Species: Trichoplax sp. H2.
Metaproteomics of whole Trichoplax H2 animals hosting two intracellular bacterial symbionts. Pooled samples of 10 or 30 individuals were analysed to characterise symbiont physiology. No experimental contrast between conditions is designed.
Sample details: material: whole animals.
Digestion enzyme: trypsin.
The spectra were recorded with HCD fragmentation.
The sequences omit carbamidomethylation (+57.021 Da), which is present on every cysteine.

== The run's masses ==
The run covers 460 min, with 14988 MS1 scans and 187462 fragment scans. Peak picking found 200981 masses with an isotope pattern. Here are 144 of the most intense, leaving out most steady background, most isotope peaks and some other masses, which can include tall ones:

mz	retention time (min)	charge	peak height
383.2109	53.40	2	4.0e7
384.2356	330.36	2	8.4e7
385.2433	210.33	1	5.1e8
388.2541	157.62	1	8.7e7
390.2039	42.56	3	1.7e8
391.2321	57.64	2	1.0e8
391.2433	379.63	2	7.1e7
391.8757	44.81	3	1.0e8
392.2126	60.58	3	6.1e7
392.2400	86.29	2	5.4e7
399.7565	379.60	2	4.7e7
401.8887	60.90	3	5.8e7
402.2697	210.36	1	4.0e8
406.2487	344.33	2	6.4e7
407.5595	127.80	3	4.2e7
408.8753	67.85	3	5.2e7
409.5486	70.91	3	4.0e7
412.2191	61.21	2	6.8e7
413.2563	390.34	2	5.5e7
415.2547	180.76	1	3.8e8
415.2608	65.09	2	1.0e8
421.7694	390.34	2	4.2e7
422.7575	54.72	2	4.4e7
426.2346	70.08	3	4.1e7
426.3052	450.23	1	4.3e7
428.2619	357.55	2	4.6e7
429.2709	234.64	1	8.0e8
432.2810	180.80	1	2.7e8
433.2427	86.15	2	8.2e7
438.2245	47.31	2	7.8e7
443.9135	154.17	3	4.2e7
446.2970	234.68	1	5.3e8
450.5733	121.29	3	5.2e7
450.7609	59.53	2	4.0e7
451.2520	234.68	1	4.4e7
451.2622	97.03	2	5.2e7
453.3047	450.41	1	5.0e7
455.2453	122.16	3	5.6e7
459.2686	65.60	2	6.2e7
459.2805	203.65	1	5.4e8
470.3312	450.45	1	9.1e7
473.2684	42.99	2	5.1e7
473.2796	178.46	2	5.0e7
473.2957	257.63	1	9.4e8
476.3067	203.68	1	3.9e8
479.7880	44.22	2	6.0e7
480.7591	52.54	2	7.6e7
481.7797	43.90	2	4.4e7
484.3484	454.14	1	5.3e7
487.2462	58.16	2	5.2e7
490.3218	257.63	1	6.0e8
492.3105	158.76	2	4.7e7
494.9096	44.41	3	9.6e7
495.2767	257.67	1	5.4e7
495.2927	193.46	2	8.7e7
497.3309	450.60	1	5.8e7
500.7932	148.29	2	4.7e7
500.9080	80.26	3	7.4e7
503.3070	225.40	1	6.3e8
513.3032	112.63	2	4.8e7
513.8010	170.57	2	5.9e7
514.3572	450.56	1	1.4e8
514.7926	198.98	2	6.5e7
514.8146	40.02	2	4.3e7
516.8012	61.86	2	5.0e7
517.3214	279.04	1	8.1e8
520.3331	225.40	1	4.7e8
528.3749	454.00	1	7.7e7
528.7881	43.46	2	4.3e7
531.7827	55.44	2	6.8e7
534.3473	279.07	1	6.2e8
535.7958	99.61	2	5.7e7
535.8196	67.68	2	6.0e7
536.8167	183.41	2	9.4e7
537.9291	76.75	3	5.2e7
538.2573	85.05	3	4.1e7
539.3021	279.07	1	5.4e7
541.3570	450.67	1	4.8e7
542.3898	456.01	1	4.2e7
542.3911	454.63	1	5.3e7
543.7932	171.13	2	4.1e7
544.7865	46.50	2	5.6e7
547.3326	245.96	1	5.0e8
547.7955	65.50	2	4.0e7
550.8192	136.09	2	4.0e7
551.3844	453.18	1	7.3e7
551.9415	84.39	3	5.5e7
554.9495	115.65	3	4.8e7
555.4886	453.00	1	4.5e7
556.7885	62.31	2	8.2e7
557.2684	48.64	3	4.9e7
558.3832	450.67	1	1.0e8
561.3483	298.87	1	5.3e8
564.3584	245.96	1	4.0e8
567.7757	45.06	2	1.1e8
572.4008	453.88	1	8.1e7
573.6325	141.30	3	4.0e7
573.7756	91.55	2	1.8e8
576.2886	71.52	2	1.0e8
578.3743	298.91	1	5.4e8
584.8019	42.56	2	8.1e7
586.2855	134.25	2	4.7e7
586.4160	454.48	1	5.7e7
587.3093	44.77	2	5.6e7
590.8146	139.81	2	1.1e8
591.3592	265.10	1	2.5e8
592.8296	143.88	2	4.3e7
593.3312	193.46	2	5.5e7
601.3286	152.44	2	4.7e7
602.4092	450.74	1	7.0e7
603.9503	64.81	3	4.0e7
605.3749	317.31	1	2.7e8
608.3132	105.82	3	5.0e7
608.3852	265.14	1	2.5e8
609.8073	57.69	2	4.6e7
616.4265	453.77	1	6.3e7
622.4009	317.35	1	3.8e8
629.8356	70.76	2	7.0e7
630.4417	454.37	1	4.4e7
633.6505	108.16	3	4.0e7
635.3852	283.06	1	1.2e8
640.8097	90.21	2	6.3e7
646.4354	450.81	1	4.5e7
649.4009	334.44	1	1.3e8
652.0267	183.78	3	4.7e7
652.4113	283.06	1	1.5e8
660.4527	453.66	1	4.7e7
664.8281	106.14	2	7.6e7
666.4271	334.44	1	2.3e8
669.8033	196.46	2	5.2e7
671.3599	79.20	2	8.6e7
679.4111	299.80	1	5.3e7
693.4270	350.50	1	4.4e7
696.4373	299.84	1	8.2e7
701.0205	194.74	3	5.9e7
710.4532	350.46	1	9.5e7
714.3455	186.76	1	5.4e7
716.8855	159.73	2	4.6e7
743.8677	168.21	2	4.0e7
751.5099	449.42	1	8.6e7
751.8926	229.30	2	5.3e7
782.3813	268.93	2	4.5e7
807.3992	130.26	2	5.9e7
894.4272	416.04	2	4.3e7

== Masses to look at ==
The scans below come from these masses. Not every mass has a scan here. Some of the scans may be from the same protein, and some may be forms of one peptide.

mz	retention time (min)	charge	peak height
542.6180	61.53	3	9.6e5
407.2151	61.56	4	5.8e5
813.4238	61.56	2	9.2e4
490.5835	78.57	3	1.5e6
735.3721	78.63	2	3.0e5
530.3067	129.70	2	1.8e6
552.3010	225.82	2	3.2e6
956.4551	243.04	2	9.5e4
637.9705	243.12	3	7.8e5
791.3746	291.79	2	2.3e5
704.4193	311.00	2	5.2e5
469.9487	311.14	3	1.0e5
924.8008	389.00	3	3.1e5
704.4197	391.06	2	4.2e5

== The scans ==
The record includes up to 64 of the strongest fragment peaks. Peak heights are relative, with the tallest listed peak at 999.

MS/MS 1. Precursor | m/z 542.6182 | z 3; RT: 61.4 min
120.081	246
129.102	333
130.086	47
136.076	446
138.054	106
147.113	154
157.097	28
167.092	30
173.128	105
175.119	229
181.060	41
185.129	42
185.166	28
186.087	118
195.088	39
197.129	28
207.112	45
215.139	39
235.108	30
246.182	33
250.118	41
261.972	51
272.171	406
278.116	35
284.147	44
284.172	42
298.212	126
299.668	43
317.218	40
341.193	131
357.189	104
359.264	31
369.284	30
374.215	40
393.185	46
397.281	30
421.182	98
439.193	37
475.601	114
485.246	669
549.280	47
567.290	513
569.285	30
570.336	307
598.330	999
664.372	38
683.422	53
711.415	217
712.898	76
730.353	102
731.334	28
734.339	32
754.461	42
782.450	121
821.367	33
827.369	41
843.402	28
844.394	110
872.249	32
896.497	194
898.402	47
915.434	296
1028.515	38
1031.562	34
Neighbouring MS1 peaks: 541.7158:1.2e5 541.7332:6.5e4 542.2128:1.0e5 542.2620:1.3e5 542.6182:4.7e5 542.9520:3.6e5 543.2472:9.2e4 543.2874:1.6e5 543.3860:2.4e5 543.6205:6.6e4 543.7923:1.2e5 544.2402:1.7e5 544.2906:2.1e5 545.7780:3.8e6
Best match: RAEQIIANYPEGHK
Conf.: confident
Source protein: NADH dehydrogenase [ubiquinone] flavoprotein 2, mitochondrial (TRIADDRAFT_24589, B3RVX4, Trichoplax adhaerens)
Fragment assignments: 147.113 (y1); 284.172 (y2); 341.193 (y3); 567.290 (y5); 284.147 (y5++); 730.353 (y6); 844.394 (y7); 915.434 (y8); 1028.515 (y9); 357.189 (b3); 485.246 (b4); 598.330 (b5); 299.668 (b5++); 711.415 (b6); 782.450 (b7); 896.497 (b8); 129.102 (y1-H2O); 130.086 (y1-NH3); 549.280 (y5-H2O); 827.369 (y7-NH3); 898.402 (y8-NH3); 570.336 (a5); 683.422 (a6); 754.461 (a7); 167.092 (internal-GH-CO); 185.129 (internal-IA); 186.087 (internal-AN); 195.088 (internal-GH); 250.118 (internal-NY-CO); 278.116 (internal-NY); 298.212 (internal-IIA); 421.182 (internal-PEGH); 136.076 (immonium Y)

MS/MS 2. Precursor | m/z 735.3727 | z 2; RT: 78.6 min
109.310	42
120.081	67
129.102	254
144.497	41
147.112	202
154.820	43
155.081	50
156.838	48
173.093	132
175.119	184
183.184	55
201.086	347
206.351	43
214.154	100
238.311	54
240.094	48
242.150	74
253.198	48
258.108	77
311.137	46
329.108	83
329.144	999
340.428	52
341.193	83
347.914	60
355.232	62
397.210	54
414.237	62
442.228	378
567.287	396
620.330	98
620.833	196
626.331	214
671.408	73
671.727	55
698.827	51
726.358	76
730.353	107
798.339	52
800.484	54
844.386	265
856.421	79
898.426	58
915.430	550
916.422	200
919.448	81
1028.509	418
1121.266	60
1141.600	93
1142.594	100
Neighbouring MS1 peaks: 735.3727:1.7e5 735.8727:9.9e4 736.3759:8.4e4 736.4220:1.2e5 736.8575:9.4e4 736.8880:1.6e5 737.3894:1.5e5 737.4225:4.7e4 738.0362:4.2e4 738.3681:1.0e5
Against scan 1, the neutral mass is about 156.10 Da lighter. Shared peaks include scan 1's y1, y3, y5, y6, y7, y8 and y9. Shifted by that mass: scan 1's b3 to 201.086 (b2 here), b4 to 329.144 (b3 here), b5 to 442.228 (b4 here).
Best match: AEQIIANYPEGHK
Conf.: confident
Source protein: NADH dehydrogenase [ubiquinone] flavoprotein 2, mitochondrial (TRIADDRAFT_24589, B3RVX4, Trichoplax adhaerens)
Fragment assignments: 147.112 (y1); 341.193 (y3); 567.287 (y5); 730.353 (y6); 844.386 (y7); 915.430 (y8); 1028.509 (y9); 1141.600 (y10); 201.086 (b2); 329.144 (b3); 442.228 (b4); 129.102 (y1-H2O); 626.331 (y11-H2O++); 311.137 (b3-H2O); 173.093 (a2); 414.237 (a4); 726.358 (precursor-H2O++); 214.154 (internal-QI-CO); 242.150 (internal-QI); 258.108 (internal-EQ); 355.232 (internal-QII); 1142.594 (y10 M+1)

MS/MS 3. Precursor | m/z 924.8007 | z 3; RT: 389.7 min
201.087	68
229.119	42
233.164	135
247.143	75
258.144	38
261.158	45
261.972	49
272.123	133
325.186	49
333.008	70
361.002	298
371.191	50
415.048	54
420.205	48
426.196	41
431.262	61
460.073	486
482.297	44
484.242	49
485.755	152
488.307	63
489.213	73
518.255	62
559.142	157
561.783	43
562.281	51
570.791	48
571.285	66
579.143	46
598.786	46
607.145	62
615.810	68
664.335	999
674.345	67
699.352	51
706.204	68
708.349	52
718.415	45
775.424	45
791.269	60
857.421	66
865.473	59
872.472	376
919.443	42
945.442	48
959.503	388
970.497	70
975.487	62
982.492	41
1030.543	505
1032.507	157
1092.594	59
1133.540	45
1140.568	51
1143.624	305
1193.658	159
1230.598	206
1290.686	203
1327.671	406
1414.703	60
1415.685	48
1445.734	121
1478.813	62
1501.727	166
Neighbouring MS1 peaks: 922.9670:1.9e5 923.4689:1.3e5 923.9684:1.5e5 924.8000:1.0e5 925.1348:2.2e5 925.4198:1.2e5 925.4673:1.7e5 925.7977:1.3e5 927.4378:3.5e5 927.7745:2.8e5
Best match: KCAEPITGLTSLSSPPTGPGFGVRDDL
Conf.: confident
Source protein: NADH dehydrogenase [ubiquinone] flavoprotein 2, mitochondrial (TRIADDRAFT_24589, B3RVX4, Trichoplax adhaerens)
Fragment assignments: 518.255 (y4); 674.345 (y6); 975.487 (y9); 1032.507 (y10); 1133.540 (y11); 1230.598 (y12); 615.810 (y12++); 1327.671 (y13); 664.335 (y13++); 1414.703 (y14); 1501.727 (y15); 489.213 (b4); 699.352 (b6); 857.421 (b8); 970.497 (b9); 485.755 (b9++); 1445.734 (b14); 229.119 (y2-H2O); 420.205 (b8-H2O++); 1140.568 (b11-H2O); 570.791 (b11-H2O++); 571.285 (b11-NH3++); 272.123 (internal-SSP); 482.297 (internal-PITGL)

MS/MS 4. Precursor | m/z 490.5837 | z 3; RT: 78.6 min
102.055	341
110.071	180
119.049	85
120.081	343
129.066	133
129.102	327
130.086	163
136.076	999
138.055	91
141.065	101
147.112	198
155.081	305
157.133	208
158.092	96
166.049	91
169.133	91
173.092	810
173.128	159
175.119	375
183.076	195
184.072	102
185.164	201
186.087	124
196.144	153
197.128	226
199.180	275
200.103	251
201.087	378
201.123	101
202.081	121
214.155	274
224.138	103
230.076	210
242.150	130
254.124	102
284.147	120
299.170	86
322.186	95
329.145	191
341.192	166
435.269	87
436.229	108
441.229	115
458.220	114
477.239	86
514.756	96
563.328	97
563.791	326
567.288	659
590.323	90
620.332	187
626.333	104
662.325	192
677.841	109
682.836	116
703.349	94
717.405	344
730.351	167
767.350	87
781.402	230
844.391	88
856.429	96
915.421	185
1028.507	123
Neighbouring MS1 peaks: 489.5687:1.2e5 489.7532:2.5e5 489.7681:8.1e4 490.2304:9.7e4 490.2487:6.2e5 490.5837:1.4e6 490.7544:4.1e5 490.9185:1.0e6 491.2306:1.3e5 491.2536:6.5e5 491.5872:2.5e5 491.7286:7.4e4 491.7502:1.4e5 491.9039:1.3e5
The same neutral mass as scan 2, at another charge and at about the same time. Shared peaks include that scan's b3, y1, y3, y5, y6, y7, y8 and y9.
Best match: AEQIIANYPEGHK
Conf.: confident
Source protein: NADH dehydrogenase [ubiquinone] flavoprotein 2, mitochondrial (TRIADDRAFT_24589, B3RVX4, Trichoplax adhaerens)
Fragment assignments: 147.112 (y1); 341.192 (y3); 567.288 (y5); 284.147 (y5++); 730.351 (y6); 844.391 (y7); 915.421 (y8); 458.220 (y8++); 1028.507 (y9); 514.756 (y9++); 201.087 (b2); 329.145 (b3); 662.325 (b12++); 129.102 (y1-H2O); 130.086 (y1-NH3); 626.333 (y11-H2O++); 183.076 (b2-H2O); 173.092 (a2); 158.092 (internal-AN-CO); 186.087 (internal-AN); 214.155 (internal-QI-CO); 242.150 (internal-QI); 299.170 (internal-IAN); 102.055 (immonium E); 110.071 (immonium H); 136.076 (immonium Y)

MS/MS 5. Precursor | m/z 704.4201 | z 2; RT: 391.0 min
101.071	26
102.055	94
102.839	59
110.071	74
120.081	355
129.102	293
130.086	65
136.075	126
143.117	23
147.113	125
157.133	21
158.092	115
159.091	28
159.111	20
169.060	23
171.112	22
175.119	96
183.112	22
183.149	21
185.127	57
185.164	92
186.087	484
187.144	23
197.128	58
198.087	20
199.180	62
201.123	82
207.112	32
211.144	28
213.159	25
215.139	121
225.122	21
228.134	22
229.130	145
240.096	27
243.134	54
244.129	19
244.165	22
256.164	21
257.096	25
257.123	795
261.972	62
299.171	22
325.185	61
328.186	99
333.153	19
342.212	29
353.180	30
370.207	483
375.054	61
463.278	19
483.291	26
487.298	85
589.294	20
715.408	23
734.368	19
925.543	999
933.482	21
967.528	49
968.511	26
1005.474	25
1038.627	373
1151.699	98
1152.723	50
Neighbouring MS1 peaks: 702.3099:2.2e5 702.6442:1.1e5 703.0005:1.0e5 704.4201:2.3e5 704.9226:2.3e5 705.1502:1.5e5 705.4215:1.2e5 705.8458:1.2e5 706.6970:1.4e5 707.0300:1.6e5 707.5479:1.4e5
Best match: NAAIIPLLDLAQR
Conf.: confident
Source protein: NADH dehydrogenase [ubiquinone] flavoprotein 2, mitochondrial (TRIADDRAFT_24589, B3RVX4, Trichoplax adhaerens)
Fragment assignments: 175.119 (y1); 487.298 (y4); 715.408 (y6); 925.543 (y8); 463.278 (y8++); 1038.627 (y9); 186.087 (b2); 257.123 (b3); 370.207 (b4); 483.291 (b5); 169.060 (b2-NH3); 240.096 (b3-NH3); 353.180 (b4-NH3); 158.092 (a2); 229.130 (a3); 342.212 (a4); 157.133 (internal-AI-CO); 183.149 (internal-IP-CO); 185.127 (internal-AI); 211.144 (internal-IP); 256.164 (internal-AAI); 101.071 (immonium Q)

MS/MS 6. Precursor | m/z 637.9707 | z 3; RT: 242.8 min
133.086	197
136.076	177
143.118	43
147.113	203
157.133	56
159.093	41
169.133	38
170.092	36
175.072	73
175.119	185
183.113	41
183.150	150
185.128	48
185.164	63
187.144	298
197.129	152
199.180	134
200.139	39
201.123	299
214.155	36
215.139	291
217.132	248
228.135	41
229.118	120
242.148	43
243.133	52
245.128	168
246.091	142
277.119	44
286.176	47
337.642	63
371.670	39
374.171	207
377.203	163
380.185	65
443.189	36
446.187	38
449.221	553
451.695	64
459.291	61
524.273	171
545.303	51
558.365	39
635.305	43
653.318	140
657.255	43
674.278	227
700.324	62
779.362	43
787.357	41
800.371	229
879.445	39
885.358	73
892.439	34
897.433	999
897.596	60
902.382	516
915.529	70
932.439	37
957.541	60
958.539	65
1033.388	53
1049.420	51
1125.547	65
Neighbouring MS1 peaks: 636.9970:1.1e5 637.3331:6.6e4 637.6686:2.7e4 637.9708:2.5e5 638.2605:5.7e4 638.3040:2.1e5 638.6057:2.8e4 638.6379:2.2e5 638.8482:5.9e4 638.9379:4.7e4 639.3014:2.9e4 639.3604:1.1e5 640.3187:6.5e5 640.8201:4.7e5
Best match: DSKDNNLDIPFEFTEK
Conf.: confident
Source protein: NADH dehydrogenase [ubiquinone] flavoprotein 2, mitochondrial (TRIADDRAFT_24589, B3RVX4, Trichoplax adhaerens)
Fragment assignments: 147.113 (y1); 377.203 (y3); 524.273 (y4); 653.318 (y5); 800.371 (y6); 897.433 (y7); 449.221 (y7++); 1125.547 (y9); 446.187 (b4); 674.278 (b6); 337.642 (b6++); 787.357 (b7); 902.382 (b8); 451.695 (b8++); 635.305 (y5-H2O); 657.255 (b6-NH3); 885.358 (b8-NH3); 443.189 (b8-NH3++); 175.072 (a2); 200.139 (internal-NL-CO); 201.123 (internal-LD-CO); 217.132 (internal-PF-CO); 228.135 (internal-NL); 229.118 (internal-LD); 245.128 (internal-PF); 277.119 (internal-FE); 374.171 (internal-PFE)

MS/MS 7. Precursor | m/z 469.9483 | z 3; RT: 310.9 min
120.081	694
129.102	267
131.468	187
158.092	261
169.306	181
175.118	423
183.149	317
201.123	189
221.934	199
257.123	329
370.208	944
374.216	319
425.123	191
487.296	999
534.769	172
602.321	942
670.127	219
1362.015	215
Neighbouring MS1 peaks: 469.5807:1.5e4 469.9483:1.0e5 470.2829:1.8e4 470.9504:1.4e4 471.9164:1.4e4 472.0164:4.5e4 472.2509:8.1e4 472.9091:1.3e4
Same neutral mass as scan 5, in a different charge state, but 80 min earlier. Shared peaks include scan 5's b3, b4, y1 and y4.
Best match: NAAIIPLLDLAQR
Conf.: confident
Source protein: NADH dehydrogenase [ubiquinone] flavoprotein 2, mitochondrial (TRIADDRAFT_24589, B3RVX4, Trichoplax adhaerens)
Fragment assignments: 175.118 (y1); 374.216 (y3); 487.296 (y4); 602.321 (y5); 257.123 (b3); 370.208 (b4); 158.092 (a2)

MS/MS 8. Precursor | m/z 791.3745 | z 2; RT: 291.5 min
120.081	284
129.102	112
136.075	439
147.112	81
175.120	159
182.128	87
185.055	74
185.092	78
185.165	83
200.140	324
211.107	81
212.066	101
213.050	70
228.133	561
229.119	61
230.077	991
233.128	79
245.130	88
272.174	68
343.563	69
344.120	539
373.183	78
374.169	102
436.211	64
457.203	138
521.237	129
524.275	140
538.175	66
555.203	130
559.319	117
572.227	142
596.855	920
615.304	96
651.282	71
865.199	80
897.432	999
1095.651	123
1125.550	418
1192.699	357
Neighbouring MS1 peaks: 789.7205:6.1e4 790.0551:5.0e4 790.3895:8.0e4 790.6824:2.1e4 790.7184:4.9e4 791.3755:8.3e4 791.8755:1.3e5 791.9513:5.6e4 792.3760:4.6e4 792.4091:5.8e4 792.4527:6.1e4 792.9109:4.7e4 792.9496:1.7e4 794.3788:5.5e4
Compared with scan 6, the neutral mass is about 330.16 Da lighter. Recurring here: scan 6's y1, y4, y7 and y9. Moved by the same mass: scan 6's b6 to 344.120 (b3 here), b7 to 457.203 (b4 here), b8 to 572.227 (b5 here).
Best match: DNNLDIPFEFTEK
Conf.: confident
Source protein: NADH dehydrogenase [ubiquinone] flavoprotein 2, mitochondrial (TRIADDRAFT_24589, B3RVX4, Trichoplax adhaerens)
Fragment assignments: 147.112 (y1); 524.275 (y4); 897.432 (y7); 1125.550 (y9); 230.077 (b2); 344.120 (b3); 457.203 (b4); 572.227 (b5); 129.102 (y1-H2O); 212.066 (b2-H2O); 213.050 (b2-NH3); 555.203 (b5-NH3); 200.140 (internal-NL-CO); 228.133 (internal-NL); 229.119 (internal-LD); 245.130 (internal-PF); 374.169 (internal-PFE); 521.237 (internal-PFEF); 120.081 (immonium F)

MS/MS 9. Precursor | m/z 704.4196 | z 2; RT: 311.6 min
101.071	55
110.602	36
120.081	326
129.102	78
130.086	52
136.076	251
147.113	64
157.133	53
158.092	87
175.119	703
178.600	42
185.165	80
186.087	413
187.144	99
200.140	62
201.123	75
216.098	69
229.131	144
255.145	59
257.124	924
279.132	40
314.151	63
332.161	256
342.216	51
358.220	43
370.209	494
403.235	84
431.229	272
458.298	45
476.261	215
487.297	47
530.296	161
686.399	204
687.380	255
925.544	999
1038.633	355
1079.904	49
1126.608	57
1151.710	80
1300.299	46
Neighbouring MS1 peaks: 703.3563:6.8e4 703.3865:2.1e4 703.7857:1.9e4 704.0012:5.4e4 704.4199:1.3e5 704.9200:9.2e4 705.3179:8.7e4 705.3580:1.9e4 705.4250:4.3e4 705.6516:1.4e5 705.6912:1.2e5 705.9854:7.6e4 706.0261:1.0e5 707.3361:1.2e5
Same precursor as scan 5, but 79 min earlier. The peaks in common include that scan's b2, b3, b4, y1, y4, y8 and y9.
Best match: NAAIIPLLDLAQR
Conf.: confident
Source protein: NADH dehydrogenase [ubiquinone] flavoprotein 2, mitochondrial (TRIADDRAFT_24589, B3RVX4, Trichoplax adhaerens)
Fragment assignments: 175.119 (y1); 487.297 (y4); 925.544 (y8); 1038.633 (y9); 1151.710 (y10); 186.087 (b2); 257.124 (b3); 370.209 (b4); 158.092 (a2); 229.131 (a3); 342.216 (a4); 101.071 (immonium Q)

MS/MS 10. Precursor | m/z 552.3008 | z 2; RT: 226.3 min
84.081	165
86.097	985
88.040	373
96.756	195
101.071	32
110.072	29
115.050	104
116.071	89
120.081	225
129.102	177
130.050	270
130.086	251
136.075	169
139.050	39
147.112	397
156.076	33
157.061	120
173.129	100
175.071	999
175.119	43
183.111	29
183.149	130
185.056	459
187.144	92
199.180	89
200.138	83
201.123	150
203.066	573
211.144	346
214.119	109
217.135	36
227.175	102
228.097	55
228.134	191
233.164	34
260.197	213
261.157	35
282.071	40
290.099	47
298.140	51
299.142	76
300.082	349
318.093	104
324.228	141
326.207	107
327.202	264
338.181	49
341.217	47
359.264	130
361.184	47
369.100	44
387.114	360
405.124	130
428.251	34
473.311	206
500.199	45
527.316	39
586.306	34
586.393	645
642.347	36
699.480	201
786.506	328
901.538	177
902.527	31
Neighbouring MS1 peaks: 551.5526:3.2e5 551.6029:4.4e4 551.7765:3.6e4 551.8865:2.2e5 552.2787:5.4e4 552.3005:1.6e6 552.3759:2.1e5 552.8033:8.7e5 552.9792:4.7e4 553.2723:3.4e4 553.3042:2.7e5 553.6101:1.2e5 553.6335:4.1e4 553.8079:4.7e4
Best match: DSDSILNVIK
Conf.: confident
Source protein: NADH dehydrogenase [ubiquinone] flavoprotein 2, mitochondrial (TRIADDRAFT_24589, B3RVX4, Trichoplax adhaerens)
Fragment assignments: 147.112 (y1); 260.197 (y2); 359.264 (y3); 473.311 (y4); 586.393 (y5); 699.480 (y6); 786.506 (y7); 901.538 (y8); 203.066 (b2); 318.093 (b3); 405.124 (b4); 129.102 (y1-H2O); 130.086 (y1-NH3); 185.056 (b2-H2O); 300.082 (b3-H2O); 387.114 (b4-H2O); 500.199 (b5-H2O); 88.040 (a1); 175.071 (a2); 290.099 (a3); 173.129 (internal-SI-CO); 183.111 (internal-SI-H2O); 199.180 (internal-IL-CO); 200.138 (internal-LN-CO); 201.123 (internal-SI); 214.119 (internal-NV); 227.175 (internal-IL); 228.134 (internal-LN); 327.202 (internal-LNV); 341.217 (internal-ILN); 428.251 (internal-SILN); 84.081 (immonium K-NH3); 86.097 (immonium L/I)

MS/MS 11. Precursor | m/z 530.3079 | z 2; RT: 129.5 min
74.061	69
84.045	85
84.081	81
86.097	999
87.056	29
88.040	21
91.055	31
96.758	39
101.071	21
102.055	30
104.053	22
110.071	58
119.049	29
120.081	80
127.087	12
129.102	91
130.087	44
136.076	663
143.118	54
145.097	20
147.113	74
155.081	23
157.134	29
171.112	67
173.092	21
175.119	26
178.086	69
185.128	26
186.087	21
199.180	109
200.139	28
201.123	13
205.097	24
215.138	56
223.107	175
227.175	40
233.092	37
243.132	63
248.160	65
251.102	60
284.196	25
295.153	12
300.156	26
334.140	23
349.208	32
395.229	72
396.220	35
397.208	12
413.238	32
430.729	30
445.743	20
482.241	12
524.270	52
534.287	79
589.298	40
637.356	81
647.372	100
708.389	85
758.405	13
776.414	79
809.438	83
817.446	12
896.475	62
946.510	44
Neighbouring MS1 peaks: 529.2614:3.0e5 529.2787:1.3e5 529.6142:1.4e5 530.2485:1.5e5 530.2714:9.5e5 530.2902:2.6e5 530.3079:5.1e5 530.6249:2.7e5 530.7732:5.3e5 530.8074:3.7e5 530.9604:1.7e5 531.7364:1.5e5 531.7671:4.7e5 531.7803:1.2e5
Best match: LGIEIGQTTK
Conf.: confident
Source protein: NADH dehydrogenase [ubiquinone] flavoprotein 2, mitochondrial (TRIADDRAFT_24589, B3RVX4, Trichoplax adhaerens)
Fragment assignments: 147.113 (y1); 248.160 (y2); 349.208 (y3); 534.287 (y5); 647.372 (y6); 776.414 (y7); 946.510 (y9); 171.112 (b2); 284.196 (b3); 413.238 (b4); 129.102 (y1-H2O); 130.087 (y1-NH3); 758.405 (y7-H2O); 395.229 (b4-H2O); 896.475 (b9-NH3); 143.118 (a2); 186.087 (internal-GQ); 215.138 (internal-IE-CO); 243.132 (internal-IE); 300.156 (internal-GIE); 74.061 (immonium T); 84.045 (immonium E-H2O); 84.081 (immonium K-NH3); 86.097 (immonium L/I); 101.071 (immonium Q); 102.055 (immonium E)
Further peaks fit a co-eluting peptide: YSTALEFTK (2+, m/z 530.27): 251.102 (b2); 524.270 (y4); 637.356 (y5); 708.389 (y6); 809.438 (y7)

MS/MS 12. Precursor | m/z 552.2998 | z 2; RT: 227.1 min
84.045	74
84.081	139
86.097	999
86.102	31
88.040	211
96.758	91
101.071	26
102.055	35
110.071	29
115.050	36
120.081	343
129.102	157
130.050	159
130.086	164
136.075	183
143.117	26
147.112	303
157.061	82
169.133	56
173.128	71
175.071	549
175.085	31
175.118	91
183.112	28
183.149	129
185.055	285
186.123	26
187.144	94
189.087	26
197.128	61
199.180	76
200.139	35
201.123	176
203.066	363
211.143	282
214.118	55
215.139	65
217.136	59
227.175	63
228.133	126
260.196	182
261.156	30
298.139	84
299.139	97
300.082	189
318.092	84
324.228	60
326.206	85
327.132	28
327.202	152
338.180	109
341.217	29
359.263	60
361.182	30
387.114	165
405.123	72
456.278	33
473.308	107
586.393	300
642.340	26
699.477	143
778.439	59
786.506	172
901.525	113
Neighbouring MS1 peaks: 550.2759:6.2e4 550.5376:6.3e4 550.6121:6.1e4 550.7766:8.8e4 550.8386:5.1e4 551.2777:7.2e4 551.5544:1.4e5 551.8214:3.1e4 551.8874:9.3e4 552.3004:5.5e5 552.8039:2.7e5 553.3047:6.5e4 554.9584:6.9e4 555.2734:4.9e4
The same precursor as scan 10. The peaks in common include scan 10's y1, y2, y3, y4, y5, y6, y7 and y8.
Best match: DSDSILNVIK
Conf.: confident
Source protein: NADH dehydrogenase [ubiquinone] flavoprotein 2, mitochondrial (TRIADDRAFT_24589, B3RVX4, Trichoplax adhaerens)
Fragment assignments: 147.112 (y1); 260.196 (y2); 359.263 (y3); 473.308 (y4); 586.393 (y5); 699.477 (y6); 786.506 (y7); 901.525 (y8); 203.066 (b2); 318.092 (b3); 405.123 (b4); 129.102 (y1-H2O); 130.086 (y1-NH3); 456.278 (y4-NH3); 185.055 (b2-H2O); 300.082 (b3-H2O); 387.114 (b4-H2O); 88.040 (a1); 175.071 (a2); 173.128 (internal-SI-CO); 183.112 (internal-SI-H2O); 186.123 (internal-NV-CO); 199.180 (internal-IL-CO); 200.139 (internal-LN-CO); 201.123 (internal-SI); 214.118 (internal-NV); 227.175 (internal-IL); 228.133 (internal-LN); 327.202 (internal-LNV); 341.217 (internal-ILN); 84.081 (immonium K-NH3); 86.097 (immonium L/I)

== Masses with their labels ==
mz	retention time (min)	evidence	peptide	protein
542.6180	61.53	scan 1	RAEQIIANYPEGHK	NADH dehydrogenase [ubiquinone] flavoprotein 2, mitochondrial (B3RVX4)
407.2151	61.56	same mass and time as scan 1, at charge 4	RAEQIIANYPEGHK	NADH dehydrogenase [ubiquinone] flavoprotein 2, mitochondrial (B3RVX4)
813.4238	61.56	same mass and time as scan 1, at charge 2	RAEQIIANYPEGHK	NADH dehydrogenase [ubiquinone] flavoprotein 2, mitochondrial (B3RVX4)
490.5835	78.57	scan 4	AEQIIANYPEGHK	NADH dehydrogenase [ubiquinone] flavoprotein 2, mitochondrial (B3RVX4)
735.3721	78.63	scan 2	AEQIIANYPEGHK	NADH dehydrogenase [ubiquinone] flavoprotein 2, mitochondrial (B3RVX4)
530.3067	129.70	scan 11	LGIEIGQTTK	NADH dehydrogenase [ubiquinone] flavoprotein 2, mitochondrial (B3RVX4)
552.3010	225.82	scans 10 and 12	DSDSILNVIK	NADH dehydrogenase [ubiquinone] flavoprotein 2, mitochondrial (B3RVX4)
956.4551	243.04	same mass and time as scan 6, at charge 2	DSKDNNLDIPFEFTEK	NADH dehydrogenase [ubiquinone] flavoprotein 2, mitochondrial (B3RVX4)
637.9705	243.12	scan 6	DSKDNNLDIPFEFTEK	NADH dehydrogenase [ubiquinone] flavoprotein 2, mitochondrial (B3RVX4)
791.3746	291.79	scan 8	DNNLDIPFEFTEK	NADH dehydrogenase [ubiquinone] flavoprotein 2, mitochondrial (B3RVX4)
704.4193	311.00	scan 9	NAAIIPLLDLAQR	NADH dehydrogenase [ubiquinone] flavoprotein 2, mitochondrial (B3RVX4)
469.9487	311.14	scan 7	NAAIIPLLDLAQR	NADH dehydrogenase [ubiquinone] flavoprotein 2, mitochondrial (B3RVX4)
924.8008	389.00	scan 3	KCAEPITGLTSLSSPPTGPGFGVRDDL	NADH dehydrogenase [ubiquinone] flavoprotein 2, mitochondrial (B3RVX4)
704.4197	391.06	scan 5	NAAIIPLLDLAQR	NADH dehydrogenase [ubiquinone] flavoprotein 2, mitochondrial (B3RVX4)

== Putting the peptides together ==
- Scans 1, 2, 3, 4, 5, 6, 7, 8, 9, 10, 11 and 12: 8 peptides of NADH dehydrogenase [ubiquinone] flavoprotein 2, mitochondrial (TRIADDRAFT_24589, B3RVX4, Trichoplax adhaerens). These scans cover residues 3-18, 22-48, 104-113, 116-125 and 183-209 of its 209 residues.